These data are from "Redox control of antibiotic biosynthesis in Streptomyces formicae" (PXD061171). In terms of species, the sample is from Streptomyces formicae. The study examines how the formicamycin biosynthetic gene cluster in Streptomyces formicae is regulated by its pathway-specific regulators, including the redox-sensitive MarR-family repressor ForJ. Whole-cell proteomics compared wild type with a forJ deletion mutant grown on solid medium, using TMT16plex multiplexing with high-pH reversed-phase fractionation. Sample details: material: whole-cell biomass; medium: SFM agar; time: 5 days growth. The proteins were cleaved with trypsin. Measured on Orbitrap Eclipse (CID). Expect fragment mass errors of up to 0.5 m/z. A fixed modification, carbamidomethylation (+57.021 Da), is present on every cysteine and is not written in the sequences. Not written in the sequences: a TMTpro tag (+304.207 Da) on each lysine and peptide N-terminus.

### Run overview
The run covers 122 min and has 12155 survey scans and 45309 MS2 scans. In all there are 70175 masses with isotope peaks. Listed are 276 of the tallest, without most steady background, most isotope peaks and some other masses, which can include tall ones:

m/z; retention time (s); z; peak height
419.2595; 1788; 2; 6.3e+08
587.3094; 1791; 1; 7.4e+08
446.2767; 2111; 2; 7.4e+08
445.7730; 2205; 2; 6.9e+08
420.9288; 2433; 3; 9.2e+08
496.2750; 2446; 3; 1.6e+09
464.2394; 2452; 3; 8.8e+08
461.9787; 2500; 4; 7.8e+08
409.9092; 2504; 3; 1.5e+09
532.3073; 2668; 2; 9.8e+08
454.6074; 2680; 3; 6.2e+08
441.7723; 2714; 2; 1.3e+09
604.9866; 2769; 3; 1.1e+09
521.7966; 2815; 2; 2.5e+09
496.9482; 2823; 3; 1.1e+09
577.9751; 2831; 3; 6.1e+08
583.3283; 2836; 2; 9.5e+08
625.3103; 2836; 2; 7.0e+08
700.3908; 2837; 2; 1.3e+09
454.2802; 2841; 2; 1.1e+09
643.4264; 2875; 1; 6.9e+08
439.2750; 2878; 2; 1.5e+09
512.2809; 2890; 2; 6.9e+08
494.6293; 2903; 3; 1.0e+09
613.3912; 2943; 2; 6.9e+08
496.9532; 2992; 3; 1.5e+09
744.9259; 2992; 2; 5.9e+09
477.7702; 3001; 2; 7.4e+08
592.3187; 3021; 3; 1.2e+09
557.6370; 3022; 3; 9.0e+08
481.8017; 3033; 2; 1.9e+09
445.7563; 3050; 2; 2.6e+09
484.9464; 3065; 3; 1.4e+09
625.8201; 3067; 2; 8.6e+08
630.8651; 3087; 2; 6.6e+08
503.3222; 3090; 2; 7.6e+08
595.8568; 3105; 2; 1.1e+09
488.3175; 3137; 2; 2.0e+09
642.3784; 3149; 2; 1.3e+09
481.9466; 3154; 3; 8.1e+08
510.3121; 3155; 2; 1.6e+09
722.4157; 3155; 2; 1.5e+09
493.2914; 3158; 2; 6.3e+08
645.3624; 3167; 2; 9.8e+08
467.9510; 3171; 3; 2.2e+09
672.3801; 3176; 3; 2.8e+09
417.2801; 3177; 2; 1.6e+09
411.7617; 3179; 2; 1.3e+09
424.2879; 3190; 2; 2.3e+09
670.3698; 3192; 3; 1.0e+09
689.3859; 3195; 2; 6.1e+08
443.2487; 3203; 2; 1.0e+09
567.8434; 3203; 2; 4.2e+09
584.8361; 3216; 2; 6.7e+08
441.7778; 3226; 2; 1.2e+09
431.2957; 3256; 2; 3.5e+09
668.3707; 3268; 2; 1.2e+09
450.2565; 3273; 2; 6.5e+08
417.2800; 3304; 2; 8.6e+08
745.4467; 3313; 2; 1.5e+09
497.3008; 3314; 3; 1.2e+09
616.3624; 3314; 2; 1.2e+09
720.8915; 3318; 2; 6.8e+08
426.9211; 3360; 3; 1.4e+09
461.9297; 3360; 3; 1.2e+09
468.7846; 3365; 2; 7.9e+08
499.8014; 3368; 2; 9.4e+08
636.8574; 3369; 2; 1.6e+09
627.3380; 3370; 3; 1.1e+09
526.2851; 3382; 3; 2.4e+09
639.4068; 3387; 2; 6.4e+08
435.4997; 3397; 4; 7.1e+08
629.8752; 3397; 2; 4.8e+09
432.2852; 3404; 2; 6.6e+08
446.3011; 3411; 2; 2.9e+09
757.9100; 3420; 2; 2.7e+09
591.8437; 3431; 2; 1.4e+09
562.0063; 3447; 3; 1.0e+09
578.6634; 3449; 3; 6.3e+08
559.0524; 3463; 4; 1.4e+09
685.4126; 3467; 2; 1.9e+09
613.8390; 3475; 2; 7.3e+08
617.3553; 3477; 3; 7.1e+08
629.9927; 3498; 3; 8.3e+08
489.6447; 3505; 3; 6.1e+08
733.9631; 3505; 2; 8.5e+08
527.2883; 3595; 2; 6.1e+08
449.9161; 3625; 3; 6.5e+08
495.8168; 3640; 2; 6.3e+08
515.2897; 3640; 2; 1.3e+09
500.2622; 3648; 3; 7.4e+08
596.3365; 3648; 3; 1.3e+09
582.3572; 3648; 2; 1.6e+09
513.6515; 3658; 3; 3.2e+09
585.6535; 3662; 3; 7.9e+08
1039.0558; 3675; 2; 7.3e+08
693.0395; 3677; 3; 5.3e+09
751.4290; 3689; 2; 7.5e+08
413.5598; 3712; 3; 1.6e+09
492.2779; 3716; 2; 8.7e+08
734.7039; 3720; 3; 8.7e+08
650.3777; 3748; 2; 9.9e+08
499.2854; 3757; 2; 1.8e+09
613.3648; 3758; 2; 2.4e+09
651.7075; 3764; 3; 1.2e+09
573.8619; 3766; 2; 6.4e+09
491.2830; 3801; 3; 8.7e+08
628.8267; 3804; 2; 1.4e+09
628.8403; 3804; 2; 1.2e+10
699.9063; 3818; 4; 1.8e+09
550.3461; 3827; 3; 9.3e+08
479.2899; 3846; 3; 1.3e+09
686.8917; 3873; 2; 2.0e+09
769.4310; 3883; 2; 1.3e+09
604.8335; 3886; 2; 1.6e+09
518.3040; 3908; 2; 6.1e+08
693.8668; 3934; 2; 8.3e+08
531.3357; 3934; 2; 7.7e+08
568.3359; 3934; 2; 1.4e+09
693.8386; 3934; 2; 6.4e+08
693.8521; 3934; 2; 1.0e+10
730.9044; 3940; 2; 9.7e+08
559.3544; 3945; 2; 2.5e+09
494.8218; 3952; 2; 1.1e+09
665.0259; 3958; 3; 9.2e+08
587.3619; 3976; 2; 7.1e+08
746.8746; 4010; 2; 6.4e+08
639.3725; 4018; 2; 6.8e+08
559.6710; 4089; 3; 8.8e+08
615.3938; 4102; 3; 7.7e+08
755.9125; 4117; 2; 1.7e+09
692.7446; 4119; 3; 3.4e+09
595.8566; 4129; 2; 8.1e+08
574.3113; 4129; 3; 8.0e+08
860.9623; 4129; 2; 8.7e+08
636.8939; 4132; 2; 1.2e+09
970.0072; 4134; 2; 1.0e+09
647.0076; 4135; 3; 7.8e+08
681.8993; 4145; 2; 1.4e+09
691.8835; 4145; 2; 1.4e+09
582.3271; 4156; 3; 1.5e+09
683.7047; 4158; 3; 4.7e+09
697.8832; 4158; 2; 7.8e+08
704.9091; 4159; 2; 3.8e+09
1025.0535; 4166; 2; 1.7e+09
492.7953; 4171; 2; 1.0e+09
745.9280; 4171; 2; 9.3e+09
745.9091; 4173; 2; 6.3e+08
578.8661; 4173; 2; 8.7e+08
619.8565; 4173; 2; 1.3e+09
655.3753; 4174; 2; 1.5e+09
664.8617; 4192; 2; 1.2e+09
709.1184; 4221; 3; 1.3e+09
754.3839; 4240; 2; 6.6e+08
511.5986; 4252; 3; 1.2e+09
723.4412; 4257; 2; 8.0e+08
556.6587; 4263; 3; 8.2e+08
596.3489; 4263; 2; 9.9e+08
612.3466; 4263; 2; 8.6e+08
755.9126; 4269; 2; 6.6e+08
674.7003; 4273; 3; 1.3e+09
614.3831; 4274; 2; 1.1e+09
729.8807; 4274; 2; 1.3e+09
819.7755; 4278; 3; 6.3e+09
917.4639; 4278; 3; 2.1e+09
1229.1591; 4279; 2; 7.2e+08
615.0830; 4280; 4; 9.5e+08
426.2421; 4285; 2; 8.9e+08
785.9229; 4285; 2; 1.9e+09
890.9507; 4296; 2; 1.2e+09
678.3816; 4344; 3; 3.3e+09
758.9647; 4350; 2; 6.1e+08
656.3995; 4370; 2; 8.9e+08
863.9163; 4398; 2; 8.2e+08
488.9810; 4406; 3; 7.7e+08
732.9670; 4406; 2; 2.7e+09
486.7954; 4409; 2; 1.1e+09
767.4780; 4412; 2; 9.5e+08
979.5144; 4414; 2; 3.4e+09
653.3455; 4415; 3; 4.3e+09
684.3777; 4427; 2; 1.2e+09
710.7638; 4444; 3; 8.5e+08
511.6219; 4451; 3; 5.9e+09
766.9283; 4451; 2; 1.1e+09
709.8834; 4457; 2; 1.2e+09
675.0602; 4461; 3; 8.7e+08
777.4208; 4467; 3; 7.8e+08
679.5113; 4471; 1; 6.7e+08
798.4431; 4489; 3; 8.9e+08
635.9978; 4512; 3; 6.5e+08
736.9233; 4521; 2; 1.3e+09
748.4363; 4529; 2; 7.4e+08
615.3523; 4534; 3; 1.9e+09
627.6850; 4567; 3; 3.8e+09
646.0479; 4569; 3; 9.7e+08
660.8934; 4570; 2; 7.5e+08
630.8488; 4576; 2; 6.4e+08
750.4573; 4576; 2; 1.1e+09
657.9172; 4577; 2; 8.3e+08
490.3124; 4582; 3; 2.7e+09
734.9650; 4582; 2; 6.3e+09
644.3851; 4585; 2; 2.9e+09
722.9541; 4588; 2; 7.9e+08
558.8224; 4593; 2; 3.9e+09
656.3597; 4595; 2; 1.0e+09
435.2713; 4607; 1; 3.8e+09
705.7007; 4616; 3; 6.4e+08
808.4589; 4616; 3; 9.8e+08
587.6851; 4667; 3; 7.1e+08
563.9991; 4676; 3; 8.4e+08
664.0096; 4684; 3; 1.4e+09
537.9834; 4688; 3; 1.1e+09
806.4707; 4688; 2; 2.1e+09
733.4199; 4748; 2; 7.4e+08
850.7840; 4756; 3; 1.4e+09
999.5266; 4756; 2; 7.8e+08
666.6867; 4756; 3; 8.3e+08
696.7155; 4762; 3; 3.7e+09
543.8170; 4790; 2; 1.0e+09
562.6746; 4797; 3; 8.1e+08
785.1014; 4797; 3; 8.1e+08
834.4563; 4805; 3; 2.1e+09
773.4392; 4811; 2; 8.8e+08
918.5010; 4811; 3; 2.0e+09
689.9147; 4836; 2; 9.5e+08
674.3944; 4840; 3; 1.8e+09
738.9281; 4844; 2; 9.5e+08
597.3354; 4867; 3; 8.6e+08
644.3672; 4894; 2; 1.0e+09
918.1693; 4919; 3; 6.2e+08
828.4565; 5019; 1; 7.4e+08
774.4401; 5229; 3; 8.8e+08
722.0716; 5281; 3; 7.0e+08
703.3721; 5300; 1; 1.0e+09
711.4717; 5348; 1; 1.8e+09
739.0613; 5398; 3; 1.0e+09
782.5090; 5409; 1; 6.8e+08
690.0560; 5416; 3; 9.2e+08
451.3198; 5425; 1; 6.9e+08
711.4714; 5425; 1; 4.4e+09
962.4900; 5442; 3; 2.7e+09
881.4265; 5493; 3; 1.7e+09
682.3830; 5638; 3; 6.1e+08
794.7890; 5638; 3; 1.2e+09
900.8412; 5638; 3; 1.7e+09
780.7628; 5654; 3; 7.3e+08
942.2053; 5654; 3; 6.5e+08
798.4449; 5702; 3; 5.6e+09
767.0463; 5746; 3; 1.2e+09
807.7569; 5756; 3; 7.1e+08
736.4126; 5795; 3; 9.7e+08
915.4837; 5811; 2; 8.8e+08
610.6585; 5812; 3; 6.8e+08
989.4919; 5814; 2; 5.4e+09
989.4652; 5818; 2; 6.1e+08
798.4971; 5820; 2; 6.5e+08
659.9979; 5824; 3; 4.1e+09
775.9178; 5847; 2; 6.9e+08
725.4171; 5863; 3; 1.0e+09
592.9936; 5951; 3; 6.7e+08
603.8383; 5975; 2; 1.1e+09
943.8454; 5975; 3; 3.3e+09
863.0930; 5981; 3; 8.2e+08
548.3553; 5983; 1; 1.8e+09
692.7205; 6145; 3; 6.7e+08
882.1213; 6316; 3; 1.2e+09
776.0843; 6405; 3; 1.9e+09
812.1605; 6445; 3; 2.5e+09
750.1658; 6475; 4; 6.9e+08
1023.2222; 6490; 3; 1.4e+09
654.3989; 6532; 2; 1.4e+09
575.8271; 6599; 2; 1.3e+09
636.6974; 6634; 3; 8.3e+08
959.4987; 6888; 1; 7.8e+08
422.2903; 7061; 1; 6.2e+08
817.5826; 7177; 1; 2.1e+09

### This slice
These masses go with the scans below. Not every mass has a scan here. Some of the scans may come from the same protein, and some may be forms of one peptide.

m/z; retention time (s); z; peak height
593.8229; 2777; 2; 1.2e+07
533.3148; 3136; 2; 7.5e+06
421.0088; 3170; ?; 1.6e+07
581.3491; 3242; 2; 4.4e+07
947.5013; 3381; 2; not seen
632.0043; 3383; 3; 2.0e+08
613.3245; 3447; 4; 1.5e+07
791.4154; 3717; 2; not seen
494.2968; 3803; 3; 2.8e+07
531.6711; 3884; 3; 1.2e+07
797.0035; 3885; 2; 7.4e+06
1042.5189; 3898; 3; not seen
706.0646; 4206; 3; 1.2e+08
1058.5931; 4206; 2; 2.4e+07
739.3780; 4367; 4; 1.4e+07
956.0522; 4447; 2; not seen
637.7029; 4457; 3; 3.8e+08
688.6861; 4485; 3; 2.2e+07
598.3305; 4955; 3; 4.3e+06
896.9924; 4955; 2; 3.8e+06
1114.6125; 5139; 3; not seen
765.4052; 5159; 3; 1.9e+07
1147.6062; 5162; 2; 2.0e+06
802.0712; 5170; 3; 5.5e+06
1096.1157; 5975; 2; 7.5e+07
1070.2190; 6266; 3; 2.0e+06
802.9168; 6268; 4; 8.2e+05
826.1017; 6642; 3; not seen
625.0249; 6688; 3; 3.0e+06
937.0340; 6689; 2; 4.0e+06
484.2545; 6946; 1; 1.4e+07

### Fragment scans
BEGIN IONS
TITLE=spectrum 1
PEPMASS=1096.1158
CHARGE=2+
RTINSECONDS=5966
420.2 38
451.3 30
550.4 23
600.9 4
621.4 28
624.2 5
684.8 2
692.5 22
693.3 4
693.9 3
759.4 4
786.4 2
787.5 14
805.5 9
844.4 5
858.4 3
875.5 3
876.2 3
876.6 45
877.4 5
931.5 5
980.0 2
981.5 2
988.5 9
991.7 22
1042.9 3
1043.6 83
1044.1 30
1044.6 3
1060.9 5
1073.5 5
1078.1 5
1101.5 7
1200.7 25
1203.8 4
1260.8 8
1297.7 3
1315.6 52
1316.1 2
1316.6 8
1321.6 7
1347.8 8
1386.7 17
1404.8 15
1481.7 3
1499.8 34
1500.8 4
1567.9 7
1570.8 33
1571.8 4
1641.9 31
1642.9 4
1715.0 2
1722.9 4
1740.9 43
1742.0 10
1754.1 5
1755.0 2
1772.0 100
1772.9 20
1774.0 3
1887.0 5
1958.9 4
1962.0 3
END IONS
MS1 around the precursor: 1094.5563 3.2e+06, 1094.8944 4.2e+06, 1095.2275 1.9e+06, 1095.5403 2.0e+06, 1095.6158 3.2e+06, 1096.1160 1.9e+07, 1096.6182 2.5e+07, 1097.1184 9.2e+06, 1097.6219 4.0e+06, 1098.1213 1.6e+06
Proposed peptide: N(+0.98)GFYGSGLVDALAAVK
How sure: 98%
Protein: Secreted subtilisin-like protease (KY5_1731, A0A291Q4X0)
Peak labels: {"420.2": "b1", "451.3": "y1", "550.4": "y2", "621.4": "y3", "624.2": "b3", "692.5": "y4", "693.3": "y4 isotope", "759.4": "a4", "787.5": "b4", "805.5": "y5", "844.4": "b5", "876.6": "y6", "877.4": "y6 isotope", "931.5": "b6", "988.5": "b7", "991.7": "y7", "1101.5": "b8", "1200.7": "b9", "1203.8": "y9", "1260.8": "y10", "1297.7": "b10-H2O", "1315.6": "b10", "1347.8": "y11", "1386.7": "b11", "1404.8": "y12", "1481.7": "b12-H2O", "1499.8": "b12", "1500.8": "b12 isotope", "1567.9": "y13", "1570.8": "b13", "1571.8": "b13 isotope", "1641.9": "b14", "1642.9": "b14 isotope", "1715.0": "y14", "1722.9": "b15-H2O", "1740.9": "b15", "1742.0": "b15 isotope", "1754.1": "y15-H2O", "1772.0": "y15", "1772.9": "y15 isotope"}

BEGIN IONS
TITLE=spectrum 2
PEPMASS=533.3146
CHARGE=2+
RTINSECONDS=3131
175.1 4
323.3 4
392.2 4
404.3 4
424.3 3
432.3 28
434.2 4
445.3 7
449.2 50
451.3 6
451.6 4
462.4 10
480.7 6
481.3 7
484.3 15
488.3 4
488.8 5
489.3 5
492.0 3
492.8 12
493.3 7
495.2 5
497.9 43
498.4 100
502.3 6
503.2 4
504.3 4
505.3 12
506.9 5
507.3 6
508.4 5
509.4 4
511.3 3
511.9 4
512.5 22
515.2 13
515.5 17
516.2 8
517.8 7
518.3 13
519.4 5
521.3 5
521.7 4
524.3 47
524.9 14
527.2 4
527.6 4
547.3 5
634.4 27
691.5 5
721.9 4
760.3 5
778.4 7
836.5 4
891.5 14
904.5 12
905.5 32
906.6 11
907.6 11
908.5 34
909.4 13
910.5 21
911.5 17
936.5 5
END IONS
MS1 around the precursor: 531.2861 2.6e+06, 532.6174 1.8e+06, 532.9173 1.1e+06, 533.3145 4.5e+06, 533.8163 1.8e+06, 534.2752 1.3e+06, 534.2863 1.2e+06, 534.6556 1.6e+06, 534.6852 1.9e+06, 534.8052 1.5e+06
Proposed peptide: SLEGSLR
How sure: 95%
Protein: DUF4190 domain-containing protein (KY5_5186, A0A291QFF0)
Peak labels: {"175.1": "y1", "392.2": "b1", "432.3": "y4", "505.3": "b2", "524.3": "p-H2O 2+", "634.4": "b3", "691.5": "b4", "778.4": "b5", "891.5": "b6"}

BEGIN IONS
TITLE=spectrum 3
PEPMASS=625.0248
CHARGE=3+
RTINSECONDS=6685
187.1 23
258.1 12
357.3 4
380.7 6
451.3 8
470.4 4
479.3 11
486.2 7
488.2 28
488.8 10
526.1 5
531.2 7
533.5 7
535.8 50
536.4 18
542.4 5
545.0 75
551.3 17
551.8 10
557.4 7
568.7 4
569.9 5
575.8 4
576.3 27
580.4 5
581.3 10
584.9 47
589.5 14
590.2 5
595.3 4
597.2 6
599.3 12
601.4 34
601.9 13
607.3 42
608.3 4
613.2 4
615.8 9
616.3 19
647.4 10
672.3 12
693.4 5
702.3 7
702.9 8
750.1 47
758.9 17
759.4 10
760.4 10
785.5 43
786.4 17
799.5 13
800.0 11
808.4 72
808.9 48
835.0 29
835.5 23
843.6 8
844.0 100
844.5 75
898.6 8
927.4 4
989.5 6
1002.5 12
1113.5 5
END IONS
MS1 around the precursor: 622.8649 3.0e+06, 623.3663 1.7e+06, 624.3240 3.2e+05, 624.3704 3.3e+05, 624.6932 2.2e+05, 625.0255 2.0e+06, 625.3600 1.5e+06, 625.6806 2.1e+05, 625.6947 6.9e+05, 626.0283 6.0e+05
Proposed peptide: VNEINTLLDSLVAPA
How sure: 90%
Protein: Circadian input-output histidine kinase CikA (KY5_2675, A0A291Q895)
Peak labels: {"187.1": "y2", "258.1": "y3", "357.3": "y4", "470.4": "y5", "535.8": "b7-H2O 2+", "545.0": "b7 2+", "557.4": "y6", "601.4": "b8 2+", "647.4": "b3", "672.3": "y7", "693.4": "b10-H2O 2+", "702.3": "b10 2+", "750.1": "b11-H2O 2+", "758.9": "b11 2+", "760.4": "b4", "785.5": "y8", "786.4": "y8 isotope", "799.5": "b12-H2O 2+", "808.4": "b12 2+", "835.0": "b13-H2O 2+", "844.0": "b13 2+", "898.6": "y9", "1113.5": "y11"}

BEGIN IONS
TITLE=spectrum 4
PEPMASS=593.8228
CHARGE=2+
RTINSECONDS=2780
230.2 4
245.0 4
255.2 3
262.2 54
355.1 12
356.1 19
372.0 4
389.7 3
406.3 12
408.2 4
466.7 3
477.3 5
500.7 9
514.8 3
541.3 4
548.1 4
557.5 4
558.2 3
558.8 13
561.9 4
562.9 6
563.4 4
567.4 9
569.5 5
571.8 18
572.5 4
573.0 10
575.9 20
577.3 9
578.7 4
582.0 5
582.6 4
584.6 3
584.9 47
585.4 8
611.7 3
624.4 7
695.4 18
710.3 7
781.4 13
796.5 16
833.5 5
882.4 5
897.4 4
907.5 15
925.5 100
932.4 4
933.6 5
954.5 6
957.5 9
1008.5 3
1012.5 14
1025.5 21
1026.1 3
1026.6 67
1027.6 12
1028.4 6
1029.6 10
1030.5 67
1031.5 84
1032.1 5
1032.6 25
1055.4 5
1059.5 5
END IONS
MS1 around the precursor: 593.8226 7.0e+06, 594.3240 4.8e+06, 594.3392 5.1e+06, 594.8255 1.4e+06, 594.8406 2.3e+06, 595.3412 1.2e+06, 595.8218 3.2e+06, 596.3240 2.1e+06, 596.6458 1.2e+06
Proposed peptide: TAFATESR
How sure: 99%
Protein: SyrP-like protein (KY5_0490c, A0A291Q1X4)
Peak labels: {"245.0": "y2-NH3", "262.2": "y2", "406.3": "b1", "477.3": "b2", "563.4": "y5", "584.9": "p-H2O 2+", "624.4": "b3", "695.4": "b4", "710.3": "y6", "781.4": "y7", "796.5": "b5", "907.5": "b6-H2O", "925.5": "b6", "1012.5": "b7"}

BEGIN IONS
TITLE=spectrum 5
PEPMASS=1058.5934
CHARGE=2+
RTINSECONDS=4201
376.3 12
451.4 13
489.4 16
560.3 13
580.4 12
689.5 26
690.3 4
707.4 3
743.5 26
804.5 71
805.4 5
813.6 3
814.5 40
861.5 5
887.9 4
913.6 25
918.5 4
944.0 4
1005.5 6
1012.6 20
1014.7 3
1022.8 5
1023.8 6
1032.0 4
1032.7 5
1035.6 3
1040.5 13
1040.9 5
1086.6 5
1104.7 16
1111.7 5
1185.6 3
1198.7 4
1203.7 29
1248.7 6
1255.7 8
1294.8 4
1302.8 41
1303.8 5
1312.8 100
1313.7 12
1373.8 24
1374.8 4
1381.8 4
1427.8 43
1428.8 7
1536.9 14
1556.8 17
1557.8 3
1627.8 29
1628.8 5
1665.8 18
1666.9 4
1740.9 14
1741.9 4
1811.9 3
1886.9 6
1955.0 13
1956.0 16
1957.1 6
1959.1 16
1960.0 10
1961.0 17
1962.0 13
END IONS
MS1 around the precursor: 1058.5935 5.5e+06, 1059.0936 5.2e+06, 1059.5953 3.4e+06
Proposed peptide: AIAEN(+0.98)GGSVVVAYEK
How sure: 99%
Protein: Secreted subtilisin-like protease (KY5_1731, A0A291Q4X0)
Peak labels: {"376.3": "b1", "451.4": "y1", "489.4": "b2", "560.3": "b3", "580.4": "y2", "689.5": "b4", "690.3": "b4 isotope", "743.5": "y3", "804.5": "b5", "805.4": "b5 isotope", "814.5": "y4", "861.5": "b6", "913.6": "y5", "918.5": "b7", "1005.5": "b8", "1012.6": "y6", "1086.6": "b9-H2O", "1104.7": "b9", "1111.7": "y7", "1185.6": "b10-H2O", "1198.7": "y8", "1203.7": "b10", "1255.7": "y9", "1294.8": "y10-H2O", "1302.8": "b11", "1303.8": "b11 isotope", "1312.8": "y10", "1313.7": "y10 isotope", "1373.8": "b12", "1374.8": "b12 isotope", "1427.8": "y11", "1428.8": "y11 isotope", "1536.9": "b13", "1556.8": "y12", "1557.8": "y12 isotope", "1627.8": "y13", "1628.8": "y13 isotope", "1665.8": "b14", "1666.9": "b14 isotope", "1740.9": "y14", "1741.9": "y14 isotope"}

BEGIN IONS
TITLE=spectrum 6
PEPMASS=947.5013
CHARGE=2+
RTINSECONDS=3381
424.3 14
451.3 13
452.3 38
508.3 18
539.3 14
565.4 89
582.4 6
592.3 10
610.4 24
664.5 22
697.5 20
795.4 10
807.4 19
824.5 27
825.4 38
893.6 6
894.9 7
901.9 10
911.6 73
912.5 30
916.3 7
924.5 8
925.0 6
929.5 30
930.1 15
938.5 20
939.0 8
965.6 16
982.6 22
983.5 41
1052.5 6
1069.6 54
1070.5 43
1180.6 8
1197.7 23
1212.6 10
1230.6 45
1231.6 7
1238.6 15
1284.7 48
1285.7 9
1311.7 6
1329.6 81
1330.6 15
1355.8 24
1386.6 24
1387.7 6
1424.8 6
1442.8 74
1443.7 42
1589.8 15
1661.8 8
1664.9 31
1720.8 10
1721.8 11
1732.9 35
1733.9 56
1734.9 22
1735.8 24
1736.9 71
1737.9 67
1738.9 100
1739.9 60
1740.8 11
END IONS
Proposed peptide: FSASQSASCVGGK
How sure: 99%
Protein: Secreted subtilisin-like protease (KY5_1731, A0A291Q4X0)
Peak labels: {"424.3": "a1", "451.3": "y1", "452.3": "b1", "508.3": "y2", "539.3": "b2", "565.4": "y3", "582.4": "a3", "592.3": "b3-H2O", "610.4": "b3", "664.5": "y4", "697.5": "b4", "807.4": "b5-H2O or y5-NH3", "824.5": "y5", "825.4": "b5", "893.6": "y6-H2O", "911.6": "y6", "912.5": "b6", "938.5": "p-H2O 2+", "965.6": "b7-H2O or y7-NH3", "982.6": "y7", "983.5": "b7", "1069.6": "y8", "1180.6": "y9-NH3", "1197.7": "y9", "1212.6": "b9-H2O", "1230.6": "b9", "1231.6": "b9 isotope", "1284.7": "y10", "1285.7": "y10 isotope", "1311.7": "b10-H2O", "1329.6": "b10", "1330.6": "b10 isotope", "1355.8": "y11", "1386.6": "b11", "1387.7": "b11 isotope", "1424.8": "y12-H2O", "1442.8": "y12"}

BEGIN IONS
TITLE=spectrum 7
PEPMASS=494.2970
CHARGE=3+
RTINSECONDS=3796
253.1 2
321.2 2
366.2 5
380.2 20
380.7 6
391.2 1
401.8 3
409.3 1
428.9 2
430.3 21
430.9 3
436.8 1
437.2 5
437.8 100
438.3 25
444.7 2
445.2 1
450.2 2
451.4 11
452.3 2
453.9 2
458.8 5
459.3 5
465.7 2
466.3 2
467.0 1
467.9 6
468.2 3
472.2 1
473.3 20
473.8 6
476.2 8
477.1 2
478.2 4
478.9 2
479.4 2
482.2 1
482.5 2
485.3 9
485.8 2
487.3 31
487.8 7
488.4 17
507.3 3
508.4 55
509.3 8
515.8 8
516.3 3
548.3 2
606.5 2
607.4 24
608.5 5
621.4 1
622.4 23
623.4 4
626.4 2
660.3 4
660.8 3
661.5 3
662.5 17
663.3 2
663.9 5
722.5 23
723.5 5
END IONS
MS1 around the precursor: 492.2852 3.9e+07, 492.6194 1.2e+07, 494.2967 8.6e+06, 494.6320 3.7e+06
Proposed peptide: FGLHDVGK
How sure: 99%
Protein: Salicylate hydroxylase (KY5_6730, A0A291QJK8)
Peak labels: {"380.2": "b4 2+", "430.3": "y5 2+", "437.8": "b5 2+", "451.4": "y1", "487.3": "b6 2+ or y6 2+", "508.4": "y2", "607.4": "y3", "608.5": "y3 isotope", "622.4": "b3", "623.4": "b3 isotope", "722.5": "y4", "723.5": "y4 isotope"}

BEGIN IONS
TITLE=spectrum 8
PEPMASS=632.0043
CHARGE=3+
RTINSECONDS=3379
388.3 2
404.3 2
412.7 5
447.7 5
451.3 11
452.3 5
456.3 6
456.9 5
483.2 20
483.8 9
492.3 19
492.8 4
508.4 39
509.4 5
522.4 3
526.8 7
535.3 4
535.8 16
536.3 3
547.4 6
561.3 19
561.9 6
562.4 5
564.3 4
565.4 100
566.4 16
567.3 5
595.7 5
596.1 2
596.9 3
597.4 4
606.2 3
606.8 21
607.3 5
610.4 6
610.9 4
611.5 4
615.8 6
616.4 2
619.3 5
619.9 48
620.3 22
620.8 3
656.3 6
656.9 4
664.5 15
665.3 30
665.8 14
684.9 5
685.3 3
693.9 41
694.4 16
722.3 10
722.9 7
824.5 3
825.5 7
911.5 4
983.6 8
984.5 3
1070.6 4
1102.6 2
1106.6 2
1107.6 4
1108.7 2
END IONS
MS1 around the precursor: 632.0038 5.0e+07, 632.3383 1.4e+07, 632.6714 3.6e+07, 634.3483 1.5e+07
The same neutral mass as scan 6, in a different charge state and at about the same time. Shared peaks include that scan's b5, b7, y1, y2, y3, y4, y5 and y6.
Proposed peptide: FSASQSASCVGGK
How sure: 99%
Protein: Secreted subtilisin-like protease (KY5_1731, A0A291Q4X0)
Peak labels: {"451.3": "y1", "456.3": "y6 2+", "508.4": "y2", "509.4": "y2 isotope", "535.8": "b8 2+ or y8 2+", "547.4": "y3-H2O", "565.4": "y3", "566.4": "y3 isotope", "606.8": "b9-H2O 2+", "610.4": "b3", "615.8": "b9 2+", "664.5": "y4", "665.3": "b10 2+", "693.9": "b11 2+", "722.3": "b12 2+ or y12 2+", "824.5": "y5", "825.5": "b5", "911.5": "y6", "983.6": "b7", "984.5": "b7 isotope", "1070.6": "b8"}

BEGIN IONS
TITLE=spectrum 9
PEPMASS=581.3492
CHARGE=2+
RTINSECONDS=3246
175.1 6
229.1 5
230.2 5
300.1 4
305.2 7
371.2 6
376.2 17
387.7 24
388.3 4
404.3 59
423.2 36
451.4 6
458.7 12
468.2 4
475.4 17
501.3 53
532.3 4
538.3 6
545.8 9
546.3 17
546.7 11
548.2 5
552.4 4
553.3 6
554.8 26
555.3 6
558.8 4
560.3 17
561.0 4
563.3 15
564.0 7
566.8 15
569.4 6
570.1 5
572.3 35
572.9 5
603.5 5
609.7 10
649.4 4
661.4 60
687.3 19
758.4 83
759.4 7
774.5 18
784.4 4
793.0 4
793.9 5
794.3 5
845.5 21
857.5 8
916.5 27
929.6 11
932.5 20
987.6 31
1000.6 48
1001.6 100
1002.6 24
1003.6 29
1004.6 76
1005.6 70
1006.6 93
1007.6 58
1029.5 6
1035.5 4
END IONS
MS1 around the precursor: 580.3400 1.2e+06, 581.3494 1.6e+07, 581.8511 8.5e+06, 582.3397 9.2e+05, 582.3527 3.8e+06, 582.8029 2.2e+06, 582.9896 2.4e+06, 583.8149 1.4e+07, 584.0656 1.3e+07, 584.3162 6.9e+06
Proposed peptide: VAGEIAAAR
How sure: 99%
Protein: Secreted subtilisin-like protease (KY5_1731, A0A291Q4X0)
Peak labels: {"175.1": "y1", "229.1": "y2-NH3", "300.1": "y3-NH3", "371.2": "y4-NH3", "376.2": "a1", "388.3": "y4", "404.3": "b1", "475.4": "b2", "501.3": "y5", "532.3": "b3", "572.3": "p-H2O 2+", "661.4": "b4", "687.3": "y7", "758.4": "y8", "759.4": "y8 isotope", "774.5": "b5", "845.5": "b6", "916.5": "b7", "987.6": "b8"}

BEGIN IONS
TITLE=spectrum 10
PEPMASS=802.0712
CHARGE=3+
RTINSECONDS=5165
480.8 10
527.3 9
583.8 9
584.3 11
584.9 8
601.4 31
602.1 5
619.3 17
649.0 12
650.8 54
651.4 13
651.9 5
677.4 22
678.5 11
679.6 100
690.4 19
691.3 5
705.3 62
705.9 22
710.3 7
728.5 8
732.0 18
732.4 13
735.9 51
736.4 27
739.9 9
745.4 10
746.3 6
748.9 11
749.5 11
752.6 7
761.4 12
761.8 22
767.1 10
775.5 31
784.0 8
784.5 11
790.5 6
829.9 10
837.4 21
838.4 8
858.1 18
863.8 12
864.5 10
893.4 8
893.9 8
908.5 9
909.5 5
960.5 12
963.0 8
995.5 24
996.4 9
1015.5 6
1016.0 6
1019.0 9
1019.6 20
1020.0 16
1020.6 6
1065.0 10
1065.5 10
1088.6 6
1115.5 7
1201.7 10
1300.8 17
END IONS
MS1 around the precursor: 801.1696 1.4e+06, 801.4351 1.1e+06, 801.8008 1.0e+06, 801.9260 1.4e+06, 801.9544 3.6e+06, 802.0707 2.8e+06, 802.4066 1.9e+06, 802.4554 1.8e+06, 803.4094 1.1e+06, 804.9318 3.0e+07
Proposed peptide: STVNTM(+15.99)VDQLSAFADEVTR
How sure: 90%
Protein: Circadian input-output histidine kinase CikA (KY5_2675, A0A291Q895)
Peak labels: {"619.3": "y5", "649.0": "b9 2+", "690.4": "y6", "691.3": "y6 isotope", "705.3": "b10 2+", "739.9": "b11-H2O 2+", "748.9": "b11 2+", "775.5": "b12-H2O 2+", "784.5": "b12 2+", "837.4": "y7", "838.4": "y7 isotope", "858.1": "b13 2+", "893.9": "b14 2+", "908.5": "y8", "909.5": "y8 isotope", "995.5": "y9", "996.4": "y9 isotope", "1015.5": "b16 2+", "1065.0": "b17 2+", "1115.5": "b18 2+"}

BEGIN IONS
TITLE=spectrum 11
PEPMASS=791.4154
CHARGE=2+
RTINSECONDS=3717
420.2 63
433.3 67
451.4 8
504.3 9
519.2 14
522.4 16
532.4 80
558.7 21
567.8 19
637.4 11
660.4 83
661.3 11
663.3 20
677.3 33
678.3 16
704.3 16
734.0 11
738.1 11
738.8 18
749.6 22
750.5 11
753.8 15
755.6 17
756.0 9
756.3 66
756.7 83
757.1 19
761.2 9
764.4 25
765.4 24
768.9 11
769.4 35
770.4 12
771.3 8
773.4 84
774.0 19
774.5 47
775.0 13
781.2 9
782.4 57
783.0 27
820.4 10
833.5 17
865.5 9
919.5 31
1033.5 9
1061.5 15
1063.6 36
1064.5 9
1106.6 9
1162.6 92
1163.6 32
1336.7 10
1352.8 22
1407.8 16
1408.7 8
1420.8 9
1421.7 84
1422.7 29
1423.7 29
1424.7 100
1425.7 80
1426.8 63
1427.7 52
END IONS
Proposed peptide: DVTEAVNTMAAR
How sure: 99%
Protein: Circadian input-output histidine kinase CikA (KY5_2675, A0A291Q895)
Peak labels: {"420.2": "b1", "519.2": "b2", "532.4": "y10 2+", "663.3": "y6", "749.6": "b4", "750.5": "b4 isotope", "782.4": "p-H2O 2+", "820.4": "b5", "833.5": "y8", "919.5": "b6", "1033.5": "b7", "1063.6": "y10", "1064.5": "y10 isotope", "1162.6": "y11", "1163.6": "y11 isotope", "1336.7": "b10", "1407.8": "b11", "1408.7": "b11 isotope"}

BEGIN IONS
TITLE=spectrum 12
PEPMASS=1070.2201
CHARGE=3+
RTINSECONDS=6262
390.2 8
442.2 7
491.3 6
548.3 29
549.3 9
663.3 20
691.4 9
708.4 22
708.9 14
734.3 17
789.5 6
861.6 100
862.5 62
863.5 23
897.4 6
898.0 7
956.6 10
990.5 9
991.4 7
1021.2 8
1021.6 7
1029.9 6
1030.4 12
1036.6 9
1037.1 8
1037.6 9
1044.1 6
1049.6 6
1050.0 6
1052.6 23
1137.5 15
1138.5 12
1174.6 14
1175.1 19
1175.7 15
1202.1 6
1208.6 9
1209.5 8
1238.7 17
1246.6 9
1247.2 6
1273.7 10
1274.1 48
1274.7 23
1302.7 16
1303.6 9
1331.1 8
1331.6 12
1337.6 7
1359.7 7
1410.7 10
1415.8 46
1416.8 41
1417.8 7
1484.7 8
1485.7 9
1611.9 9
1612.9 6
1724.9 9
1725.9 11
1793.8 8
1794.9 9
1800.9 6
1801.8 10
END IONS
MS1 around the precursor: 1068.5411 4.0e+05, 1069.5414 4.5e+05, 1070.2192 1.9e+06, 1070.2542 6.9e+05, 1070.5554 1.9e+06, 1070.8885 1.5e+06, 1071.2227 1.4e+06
Proposed peptide: DTGIGIPSEQLPVIFEAFQQADGTTNR
How sure: 99%
Protein: Circadian input-output histidine kinase CikA (KY5_2675, A0A291Q895)
Peak labels: {"390.2": "y3", "491.3": "y4", "548.3": "y5", "549.3": "y5 isotope", "663.3": "y6", "691.4": "b4", "708.4": "b11 2+", "734.3": "y7", "861.6": "b6", "862.5": "b6 isotope", "897.4": "y16 2+", "990.5": "y9", "991.4": "y9 isotope", "1036.6": "b17 2+", "1137.5": "y10", "1138.5": "y10 isotope", "1175.1": "y21 2+", "1208.6": "y11", "1209.5": "y11 isotope", "1274.1": "b21 2+", "1274.7": "a10", "1302.7": "b10", "1303.6": "b10 isotope", "1331.6": "b22 2+", "1337.6": "y12", "1359.7": "b23 2+", "1415.8": "b11", "1416.8": "b11 isotope", "1484.7": "y13", "1485.7": "y13 isotope", "1611.9": "b13", "1612.9": "b13 isotope", "1724.9": "b14", "1725.9": "b14 isotope", "1793.8": "y16", "1794.9": "y16 isotope"}

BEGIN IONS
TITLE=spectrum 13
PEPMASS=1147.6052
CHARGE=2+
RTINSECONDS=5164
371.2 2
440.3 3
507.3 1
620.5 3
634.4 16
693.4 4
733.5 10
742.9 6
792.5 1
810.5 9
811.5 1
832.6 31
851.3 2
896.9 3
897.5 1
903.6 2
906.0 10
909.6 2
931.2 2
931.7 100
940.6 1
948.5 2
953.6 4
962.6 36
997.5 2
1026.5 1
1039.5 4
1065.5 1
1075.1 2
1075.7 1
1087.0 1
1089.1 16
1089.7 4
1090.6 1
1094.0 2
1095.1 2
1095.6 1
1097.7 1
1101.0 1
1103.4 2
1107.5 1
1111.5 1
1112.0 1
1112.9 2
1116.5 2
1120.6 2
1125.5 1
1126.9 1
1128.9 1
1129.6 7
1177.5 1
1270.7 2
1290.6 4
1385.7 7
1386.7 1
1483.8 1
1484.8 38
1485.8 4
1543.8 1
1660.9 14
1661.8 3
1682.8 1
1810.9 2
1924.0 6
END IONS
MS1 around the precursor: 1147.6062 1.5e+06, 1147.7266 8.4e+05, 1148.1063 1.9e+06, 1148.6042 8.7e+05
Proposed peptide: TIDPHECLDVPTQLPGVV
How sure: 99%
Protein: Secreted subtilisin-like protease (KY5_1731, A0A291Q4X0)
Peak labels: {"371.2": "y4", "634.4": "b3", "693.4": "b9 2+", "742.9": "b10 2+", "810.5": "y8", "811.5": "y8 isotope", "896.9": "b13-H2O 2+", "906.0": "b13 2+", "909.6": "y9", "953.6": "b14-H2O 2+", "962.6": "b14 2+", "1039.5": "b16 2+", "1089.1": "b17 2+", "1129.6": "a7", "1385.7": "b9", "1386.7": "b9 isotope", "1484.8": "b10", "1485.8": "b10 isotope", "1660.9": "y15", "1661.8": "y15 isotope", "1810.9": "b13", "1924.0": "b14"}

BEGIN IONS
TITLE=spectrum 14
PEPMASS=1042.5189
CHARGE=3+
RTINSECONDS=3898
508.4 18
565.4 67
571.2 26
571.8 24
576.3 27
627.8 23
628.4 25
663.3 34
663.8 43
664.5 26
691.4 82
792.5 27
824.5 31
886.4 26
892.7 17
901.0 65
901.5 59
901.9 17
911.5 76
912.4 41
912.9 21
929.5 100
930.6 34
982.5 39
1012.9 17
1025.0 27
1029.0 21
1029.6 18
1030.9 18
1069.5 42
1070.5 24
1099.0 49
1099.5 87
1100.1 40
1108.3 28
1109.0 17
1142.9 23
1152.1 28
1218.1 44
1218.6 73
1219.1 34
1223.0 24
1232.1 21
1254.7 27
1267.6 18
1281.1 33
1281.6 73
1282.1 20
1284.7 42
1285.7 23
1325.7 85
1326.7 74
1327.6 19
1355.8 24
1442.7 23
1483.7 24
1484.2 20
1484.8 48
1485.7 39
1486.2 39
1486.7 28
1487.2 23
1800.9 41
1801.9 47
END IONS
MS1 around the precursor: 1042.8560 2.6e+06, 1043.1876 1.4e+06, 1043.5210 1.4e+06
Compared with scan 8, this peptide measures about 1231.54 Da heavier. The peaks in common include that scan's y2, y3, y4, y5 and y6. Moved by the same mass, divided by the ion's charge: scan 8's b9 2+ to 1232.1 (b21 2+ here), b10 2+ to 1281.1 (b22 2+ here).
Proposed peptide: GVDDTHPDLAPNFSASQSASCVGGK
How sure: 99%
Protein: Secreted subtilisin-like protease (KY5_1731, A0A291Q4X0)
Peak labels: {"508.4": "y2", "565.4": "y3", "571.2": "b8 2+", "576.3": "b3", "627.8": "b9 2+", "664.5": "y4", "691.4": "b4", "792.5": "b5", "824.5": "y5", "886.4": "b14 2+", "901.0": "y15 2+", "911.5": "y6", "912.4": "y6 isotope", "929.5": "b6", "930.6": "b6 isotope", "982.5": "y7", "1029.0": "b17 2+", "1069.5": "y8", "1070.5": "y8 isotope", "1099.0": "y19 2+", "1108.3": "b19 2+", "1218.1": "y21 2+", "1232.1": "b21 2+", "1254.7": "b9", "1281.1": "b22 2+", "1284.7": "y10", "1285.7": "y10 isotope", "1325.7": "b10", "1326.7": "b10 isotope", "1355.8": "y11", "1442.7": "y12", "1800.9": "y15", "1801.9": "y15 isotope"}

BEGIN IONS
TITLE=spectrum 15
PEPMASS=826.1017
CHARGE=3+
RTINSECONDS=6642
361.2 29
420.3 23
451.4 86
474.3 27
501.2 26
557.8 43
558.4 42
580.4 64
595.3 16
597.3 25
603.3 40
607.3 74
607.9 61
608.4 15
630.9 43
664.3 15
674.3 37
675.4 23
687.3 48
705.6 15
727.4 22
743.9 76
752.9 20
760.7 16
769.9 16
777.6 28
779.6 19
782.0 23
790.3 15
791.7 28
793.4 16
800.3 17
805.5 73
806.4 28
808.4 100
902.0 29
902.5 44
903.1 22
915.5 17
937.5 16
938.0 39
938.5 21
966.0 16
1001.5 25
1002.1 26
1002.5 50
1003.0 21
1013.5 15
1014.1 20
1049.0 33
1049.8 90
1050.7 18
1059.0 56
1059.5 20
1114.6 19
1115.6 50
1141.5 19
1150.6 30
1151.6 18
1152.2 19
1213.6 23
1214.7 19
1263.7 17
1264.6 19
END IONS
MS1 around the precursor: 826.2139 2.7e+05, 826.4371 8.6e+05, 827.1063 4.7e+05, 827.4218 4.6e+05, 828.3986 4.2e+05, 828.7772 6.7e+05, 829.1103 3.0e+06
Proposed peptide: AEGNEPVLVLDDVFAELDAR
How sure: 99%
Protein: DNA replication and repair protein RecF (recF, A0ABY3WUB8)
Peak labels: {"361.2": "y3", "474.3": "y4", "603.3": "y5", "674.3": "y6", "769.9": "b12-H2O 2+", "805.5": "b5", "806.4": "b5 isotope", "902.0": "b14 2+", "902.5": "b6", "938.0": "b15 2+", "1001.5": "b7", "1002.5": "b16 2+", "1049.8": "b17-H2O 2+", "1059.0": "b17 2+", "1114.6": "b8", "1150.6": "y10", "1151.6": "y10 isotope", "1213.6": "b9", "1214.7": "b9 isotope", "1263.7": "y11"}

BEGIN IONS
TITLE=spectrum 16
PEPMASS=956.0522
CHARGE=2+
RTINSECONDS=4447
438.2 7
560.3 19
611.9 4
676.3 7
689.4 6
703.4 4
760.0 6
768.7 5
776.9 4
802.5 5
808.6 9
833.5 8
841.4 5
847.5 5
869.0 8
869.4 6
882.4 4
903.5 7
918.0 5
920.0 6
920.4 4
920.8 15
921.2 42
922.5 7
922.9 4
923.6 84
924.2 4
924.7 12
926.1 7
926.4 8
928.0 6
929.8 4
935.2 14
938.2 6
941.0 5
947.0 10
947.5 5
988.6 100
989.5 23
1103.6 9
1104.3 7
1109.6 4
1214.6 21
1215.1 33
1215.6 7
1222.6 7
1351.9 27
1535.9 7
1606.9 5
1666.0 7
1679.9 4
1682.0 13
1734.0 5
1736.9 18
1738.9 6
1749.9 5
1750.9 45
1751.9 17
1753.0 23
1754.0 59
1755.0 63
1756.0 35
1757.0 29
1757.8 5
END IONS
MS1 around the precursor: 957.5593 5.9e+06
Proposed peptide: AKDWLESNLAR
How sure: 99%
Protein: Circadian input-output histidine kinase CikA (KY5_2675, A0A291Q895)
Peak labels: {"560.3": "y5", "611.9": "b5 2+", "689.4": "y6", "776.9": "b8 2+", "802.5": "y7", "808.6": "b2", "833.5": "b9 2+", "869.0": "b10 2+", "923.6": "b3", "947.0": "p-H2O 2+", "988.6": "y8", "989.5": "y8 isotope", "1103.6": "y9", "1109.6": "b4", "1222.6": "b5", "1351.9": "b6", "1666.0": "b9", "1736.9": "b10"}

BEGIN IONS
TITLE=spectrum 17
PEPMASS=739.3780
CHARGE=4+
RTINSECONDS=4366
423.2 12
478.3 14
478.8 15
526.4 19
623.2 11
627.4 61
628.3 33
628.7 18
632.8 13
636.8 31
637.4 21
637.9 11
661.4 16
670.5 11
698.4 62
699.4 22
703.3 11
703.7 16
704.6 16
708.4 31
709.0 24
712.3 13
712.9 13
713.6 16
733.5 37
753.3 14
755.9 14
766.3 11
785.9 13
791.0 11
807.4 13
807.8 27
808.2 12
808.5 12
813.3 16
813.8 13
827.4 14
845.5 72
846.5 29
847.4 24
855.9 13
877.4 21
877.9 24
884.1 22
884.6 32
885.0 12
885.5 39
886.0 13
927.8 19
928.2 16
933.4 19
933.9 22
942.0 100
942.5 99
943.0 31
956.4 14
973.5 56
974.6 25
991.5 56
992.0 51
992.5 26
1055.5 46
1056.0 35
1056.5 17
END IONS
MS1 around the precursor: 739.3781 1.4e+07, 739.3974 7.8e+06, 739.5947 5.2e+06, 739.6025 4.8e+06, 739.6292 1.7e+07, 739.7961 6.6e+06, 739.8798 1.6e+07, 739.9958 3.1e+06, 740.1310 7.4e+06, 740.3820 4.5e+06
Proposed peptide: LLSDNPDNHLSDQEVQFATTIHR
How sure: 99%
Protein: Circadian input-output histidine kinase CikA (KY5_2675, A0A291Q895)
Peak labels: {"526.4": "y4", "627.4": "y5", "628.3": "y5 isotope", "698.4": "y6", "699.4": "y6 isotope", "733.5": "b4", "755.9": "b11 2+", "766.3": "y13 2+", "813.3": "b12 2+", "845.5": "y7", "846.5": "y7 isotope", "877.4": "b13 2+", "942.0": "b14 2+", "973.5": "y8", "974.6": "y8 isotope", "991.5": "b15 2+", "1055.5": "b16 2+"}

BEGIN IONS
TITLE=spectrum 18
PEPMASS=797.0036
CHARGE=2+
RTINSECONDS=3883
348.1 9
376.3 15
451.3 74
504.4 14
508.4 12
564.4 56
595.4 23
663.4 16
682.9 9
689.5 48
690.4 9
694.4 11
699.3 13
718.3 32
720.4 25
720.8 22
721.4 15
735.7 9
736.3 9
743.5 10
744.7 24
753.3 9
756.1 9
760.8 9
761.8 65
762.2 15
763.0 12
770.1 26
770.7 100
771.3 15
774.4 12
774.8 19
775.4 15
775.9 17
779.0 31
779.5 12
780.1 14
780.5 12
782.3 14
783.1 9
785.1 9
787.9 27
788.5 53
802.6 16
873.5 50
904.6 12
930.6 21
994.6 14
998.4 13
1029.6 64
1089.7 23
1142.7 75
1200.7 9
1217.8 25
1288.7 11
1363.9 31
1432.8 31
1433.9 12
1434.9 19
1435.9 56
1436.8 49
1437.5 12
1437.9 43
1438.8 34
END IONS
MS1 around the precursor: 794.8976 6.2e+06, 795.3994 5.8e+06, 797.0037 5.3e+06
Proposed peptide: AQGQIAGVIK
How sure: 99%
Protein: Repressor CsoR of the copZA operon (KY5_8082c, A0A291QMM9)
Peak labels: {"376.3": "b1", "451.3": "y1", "504.4": "b2", "564.4": "y2", "663.4": "y3", "689.5": "b4", "690.4": "b4 isotope", "720.4": "y4", "788.5": "p-H2O 2+", "802.6": "b5", "873.5": "b6", "904.6": "y6", "930.6": "b7", "1029.6": "b8", "1089.7": "y8", "1142.7": "b9", "1200.7": "y9-NH3", "1217.8": "y9"}

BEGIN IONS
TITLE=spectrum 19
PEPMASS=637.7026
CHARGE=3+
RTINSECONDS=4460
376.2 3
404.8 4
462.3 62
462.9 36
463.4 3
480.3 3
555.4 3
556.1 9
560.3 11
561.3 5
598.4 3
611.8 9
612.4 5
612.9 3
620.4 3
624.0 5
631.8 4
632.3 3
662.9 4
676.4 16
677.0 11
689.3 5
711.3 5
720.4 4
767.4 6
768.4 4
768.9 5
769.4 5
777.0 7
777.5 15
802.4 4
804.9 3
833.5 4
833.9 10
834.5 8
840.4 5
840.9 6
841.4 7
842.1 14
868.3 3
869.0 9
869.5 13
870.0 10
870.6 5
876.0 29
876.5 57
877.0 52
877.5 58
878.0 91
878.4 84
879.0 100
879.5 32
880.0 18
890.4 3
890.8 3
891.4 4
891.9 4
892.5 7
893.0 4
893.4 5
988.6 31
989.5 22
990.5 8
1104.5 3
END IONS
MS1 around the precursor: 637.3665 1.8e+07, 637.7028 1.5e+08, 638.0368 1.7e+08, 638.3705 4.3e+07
The same neutral mass as scan 16, in a different charge state and at about the same time. Shared peaks include that scan's b5 2+, b8 2+, b9 2+, b10 2+, y5, y6, y7 and y8.
Proposed peptide: AKDWLESNLAR
How sure: 90%
Protein: Circadian input-output histidine kinase CikA (KY5_2675, A0A291Q895)
Peak labels: {"376.2": "b1", "462.3": "b3 2+", "560.3": "y5", "561.3": "y5 isotope", "611.8": "b5 2+", "676.4": "b6 2+", "689.3": "y6", "777.0": "b8 2+", "802.4": "y7", "833.9": "b9 2+", "869.5": "b10 2+", "988.6": "y8", "989.5": "y8 isotope"}

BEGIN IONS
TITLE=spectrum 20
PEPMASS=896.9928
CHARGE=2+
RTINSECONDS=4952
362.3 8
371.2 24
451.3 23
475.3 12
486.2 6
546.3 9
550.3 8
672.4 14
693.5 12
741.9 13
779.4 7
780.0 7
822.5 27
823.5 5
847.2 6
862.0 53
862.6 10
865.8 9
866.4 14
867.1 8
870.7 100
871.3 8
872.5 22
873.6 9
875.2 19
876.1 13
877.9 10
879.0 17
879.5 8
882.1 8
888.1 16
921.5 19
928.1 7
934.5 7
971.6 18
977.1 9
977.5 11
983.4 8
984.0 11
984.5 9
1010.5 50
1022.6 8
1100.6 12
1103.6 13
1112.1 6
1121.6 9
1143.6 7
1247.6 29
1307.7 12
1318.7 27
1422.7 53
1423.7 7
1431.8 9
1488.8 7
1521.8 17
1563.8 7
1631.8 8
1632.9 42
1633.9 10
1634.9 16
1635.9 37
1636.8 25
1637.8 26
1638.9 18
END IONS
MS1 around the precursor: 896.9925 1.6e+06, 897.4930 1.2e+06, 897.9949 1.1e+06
Proposed peptide: GLAFEVTVGEDVPR
How sure: 99%
Protein: Circadian input-output histidine kinase CikA (KY5_2675, A0A291Q895)
Peak labels: {"362.3": "b1", "371.2": "y3", "475.3": "b2", "486.2": "y4", "546.3": "b3", "672.4": "y6", "693.5": "b4", "822.5": "b5", "823.5": "b5 isotope", "872.5": "y8", "873.6": "y8 isotope", "888.1": "p-H2O 2+", "921.5": "b6", "971.6": "y9", "1022.6": "b7", "1100.6": "y10", "1103.6": "b8-H2O", "1121.6": "b8", "1247.6": "y11", "1307.7": "b10", "1318.7": "y12", "1422.7": "b11", "1423.7": "b11 isotope", "1431.8": "y13", "1521.8": "b12"}

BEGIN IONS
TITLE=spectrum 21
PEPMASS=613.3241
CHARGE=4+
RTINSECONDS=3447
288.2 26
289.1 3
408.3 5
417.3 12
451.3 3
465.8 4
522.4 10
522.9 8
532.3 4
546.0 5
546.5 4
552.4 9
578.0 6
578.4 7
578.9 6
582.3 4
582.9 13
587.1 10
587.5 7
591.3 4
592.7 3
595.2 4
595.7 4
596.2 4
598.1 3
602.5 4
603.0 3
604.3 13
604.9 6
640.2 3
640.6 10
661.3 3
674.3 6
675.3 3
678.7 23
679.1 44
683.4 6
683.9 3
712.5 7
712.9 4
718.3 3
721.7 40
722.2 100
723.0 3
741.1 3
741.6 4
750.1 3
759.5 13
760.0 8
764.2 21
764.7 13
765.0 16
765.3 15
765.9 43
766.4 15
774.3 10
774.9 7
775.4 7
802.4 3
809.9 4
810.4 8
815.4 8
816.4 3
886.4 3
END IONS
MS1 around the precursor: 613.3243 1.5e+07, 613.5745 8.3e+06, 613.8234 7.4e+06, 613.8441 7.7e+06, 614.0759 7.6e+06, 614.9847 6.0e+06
Proposed peptide: unidentified

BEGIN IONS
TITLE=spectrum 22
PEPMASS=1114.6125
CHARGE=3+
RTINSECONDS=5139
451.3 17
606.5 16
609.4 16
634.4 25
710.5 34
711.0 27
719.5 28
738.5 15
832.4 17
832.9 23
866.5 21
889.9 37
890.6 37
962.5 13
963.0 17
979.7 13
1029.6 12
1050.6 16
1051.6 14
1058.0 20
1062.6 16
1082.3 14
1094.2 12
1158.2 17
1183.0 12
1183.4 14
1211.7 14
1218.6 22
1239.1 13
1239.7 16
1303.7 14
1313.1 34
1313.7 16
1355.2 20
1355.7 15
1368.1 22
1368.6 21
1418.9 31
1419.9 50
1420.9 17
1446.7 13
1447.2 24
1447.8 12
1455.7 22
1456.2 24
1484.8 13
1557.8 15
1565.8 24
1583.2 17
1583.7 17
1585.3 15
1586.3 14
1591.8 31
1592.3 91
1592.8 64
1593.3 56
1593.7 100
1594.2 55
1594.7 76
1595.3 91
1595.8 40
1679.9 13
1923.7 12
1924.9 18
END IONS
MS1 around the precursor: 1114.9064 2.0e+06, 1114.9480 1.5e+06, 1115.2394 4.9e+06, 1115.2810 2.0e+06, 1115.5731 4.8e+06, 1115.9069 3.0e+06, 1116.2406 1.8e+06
Against scan 13, the neutral mass is about 1047.62 Da heavier. Shared peaks include scan 13's b3, b10 and b14 2+. Shifted by that mass: that scan's y4 to 1418.9 (y12 here).
Proposed peptide: TIDPHECLDVPTQLPGVVTVSATGVK
How sure: 60%
Alternative assignments: none of these 40%
Protein: Secreted subtilisin-like protease (KY5_1731, A0A291Q4X0), if the peptide is right
Peak labels: {"451.3": "y1", "606.5": "a3", "634.4": "b3", "866.5": "y6", "963.0": "b14 2+", "1239.1": "b20 2+", "1303.7": "y11-H2O", "1355.2": "y23 2+", "1368.1": "b23 2+", "1418.9": "y12", "1446.7": "b25 2+", "1484.8": "b10"}

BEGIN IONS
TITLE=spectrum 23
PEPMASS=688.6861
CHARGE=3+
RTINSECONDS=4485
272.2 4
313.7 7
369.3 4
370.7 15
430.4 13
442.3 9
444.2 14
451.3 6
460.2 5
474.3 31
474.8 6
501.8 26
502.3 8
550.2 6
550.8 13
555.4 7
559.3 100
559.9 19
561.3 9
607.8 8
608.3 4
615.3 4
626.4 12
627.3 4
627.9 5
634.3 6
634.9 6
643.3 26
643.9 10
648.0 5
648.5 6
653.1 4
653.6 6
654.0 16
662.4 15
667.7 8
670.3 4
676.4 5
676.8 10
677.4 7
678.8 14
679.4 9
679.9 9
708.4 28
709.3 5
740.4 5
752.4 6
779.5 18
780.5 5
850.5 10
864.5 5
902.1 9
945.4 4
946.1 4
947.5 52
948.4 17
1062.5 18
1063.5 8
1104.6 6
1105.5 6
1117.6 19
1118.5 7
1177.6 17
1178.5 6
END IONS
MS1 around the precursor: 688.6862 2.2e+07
Proposed peptide: HLANFDDPAAFTDAVR
How sure: 99%
Protein: Putative hydrolase (KY5_2627c, A0A291Q833)
Peak labels: {"313.7": "b3 2+", "370.7": "b4 2+", "442.3": "b1", "444.2": "b5 2+", "460.2": "y4", "474.3": "y9 2+", "501.8": "b6 2+", "555.4": "b2", "559.3": "b7 2+", "561.3": "y5", "607.8": "b8 2+", "626.4": "b3", "627.3": "b3 isotope", "634.3": "b9-H2O 2+", "643.3": "b9 2+", "654.0": "y12-H2O 2+", "678.8": "b10 2+", "708.4": "y6", "709.3": "y6 isotope", "740.4": "b4", "752.4": "b11 2+", "779.5": "y7", "780.5": "y7 isotope", "850.5": "y8", "945.4": "b15 2+", "947.5": "y9", "948.4": "y9 isotope", "1062.5": "y10", "1063.5": "y10 isotope", "1117.6": "b7", "1118.5": "b7 isotope", "1177.6": "y11", "1178.5": "y11 isotope"}

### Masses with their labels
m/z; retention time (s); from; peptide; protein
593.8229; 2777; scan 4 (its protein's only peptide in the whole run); TAFATESR; SyrP-like protein (A0A291Q1X4) (rests on one peptide)
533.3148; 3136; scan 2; SLEGSLR; DUF4190 domain-containing protein (A0A291QFF0)
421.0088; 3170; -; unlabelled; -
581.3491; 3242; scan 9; VAGEIAAAR; Secreted subtilisin-like protease (A0A291Q4X0)
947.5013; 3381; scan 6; FSASQSASCVGGK; Secreted subtilisin-like protease (A0A291Q4X0)
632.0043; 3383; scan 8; FSASQSASCVGGK; Secreted subtilisin-like protease (A0A291Q4X0)
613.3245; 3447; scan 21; unlabelled; -
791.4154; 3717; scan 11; DVTEAVNTMAAR; Circadian input-output histidine kinase CikA (A0A291Q895)
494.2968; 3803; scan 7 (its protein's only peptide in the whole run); FGLHDVGK; Salicylate hydroxylase (A0A291QJK8) (rests on one peptide)
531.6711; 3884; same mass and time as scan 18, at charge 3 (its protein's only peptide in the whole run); AQGQIAGVIK; Repressor CsoR of the copZA operon (A0A291QMM9) (rests on one peptide)
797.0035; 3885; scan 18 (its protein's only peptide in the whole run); AQGQIAGVIK; Repressor CsoR of the copZA operon (A0A291QMM9) (rests on one peptide)
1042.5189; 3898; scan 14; GVDDTHPDLAPNFSASQSASCVGGK; Secreted subtilisin-like protease (A0A291Q4X0)
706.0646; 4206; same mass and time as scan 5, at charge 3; AIAEN(+0.98)GGSVVVAYEK; Secreted subtilisin-like protease (A0A291Q4X0)
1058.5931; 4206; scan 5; AIAEN(+0.98)GGSVVVAYEK; Secreted subtilisin-like protease (A0A291Q4X0)
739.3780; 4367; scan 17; LLSDNPDNHLSDQEVQFATTIHR; Circadian input-output histidine kinase CikA (A0A291Q895)
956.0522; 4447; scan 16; AKDWLESNLAR; Circadian input-output histidine kinase CikA (A0A291Q895)
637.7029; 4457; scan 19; AKDWLESNLAR; Circadian input-output histidine kinase CikA (A0A291Q895)
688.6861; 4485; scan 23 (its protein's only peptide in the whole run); HLANFDDPAAFTDAVR; Putative hydrolase (A0A291Q833) (rests on one peptide)
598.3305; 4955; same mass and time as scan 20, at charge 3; GLAFEVTVGEDVPR; Circadian input-output histidine kinase CikA (A0A291Q895)
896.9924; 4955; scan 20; GLAFEVTVGEDVPR; Circadian input-output histidine kinase CikA (A0A291Q895)
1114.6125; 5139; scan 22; TIDPHECLDVPTQLPGVVTVSATGVK (uncertain); Secreted subtilisin-like protease (A0A291Q4X0), if the peptide is right
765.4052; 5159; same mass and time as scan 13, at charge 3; TIDPHECLDVPTQLPGVV; Secreted subtilisin-like protease (A0A291Q4X0)
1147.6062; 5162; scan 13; TIDPHECLDVPTQLPGVV; Secreted subtilisin-like protease (A0A291Q4X0)
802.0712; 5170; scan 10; STVNTM(+15.99)VDQLSAFADEVTR; Circadian input-output histidine kinase CikA (A0A291Q895)
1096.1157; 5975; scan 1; N(+0.98)GFYGSGLVDALAAVK; Secreted subtilisin-like protease (A0A291Q4X0)
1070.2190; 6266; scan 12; DTGIGIPSEQLPVIFEAFQQADGTTNR; Circadian input-output histidine kinase CikA (A0A291Q895)
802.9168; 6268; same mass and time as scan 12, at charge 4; DTGIGIPSEQLPVIFEAFQQADGTTNR; Circadian input-output histidine kinase CikA (A0A291Q895)
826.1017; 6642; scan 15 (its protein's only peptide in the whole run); AEGNEPVLVLDDVFAELDAR; recF (rests on one peptide)
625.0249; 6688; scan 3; VNEINTLLDSLVAPA; Circadian input-output histidine kinase CikA (A0A291Q895)
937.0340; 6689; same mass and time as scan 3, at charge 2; VNEINTLLDSLVAPA; Circadian input-output histidine kinase CikA (A0A291Q895)
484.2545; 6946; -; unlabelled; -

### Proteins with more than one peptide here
- Scans 1, 5, 6, 8, 9, 13 and 14: 6 peptides of Secreted subtilisin-like protease (KY5_1731, A0A291Q4X0). These scans cover residues 72-86, 186-210, 231-239, 357-374 and 497-512 of its 513 residues. Scan 22 may belong here too.
- Scans 3, 10, 11, 12, 16, 17, 19 and 20: 7 peptides of Circadian input-output histidine kinase CikA (KY5_2675, A0A291Q895). These scans cover residues 134-148, 229-240, 369-387, 752-762, 999-1021, 1072-1085 and 1143-1169 of its 1427 residues.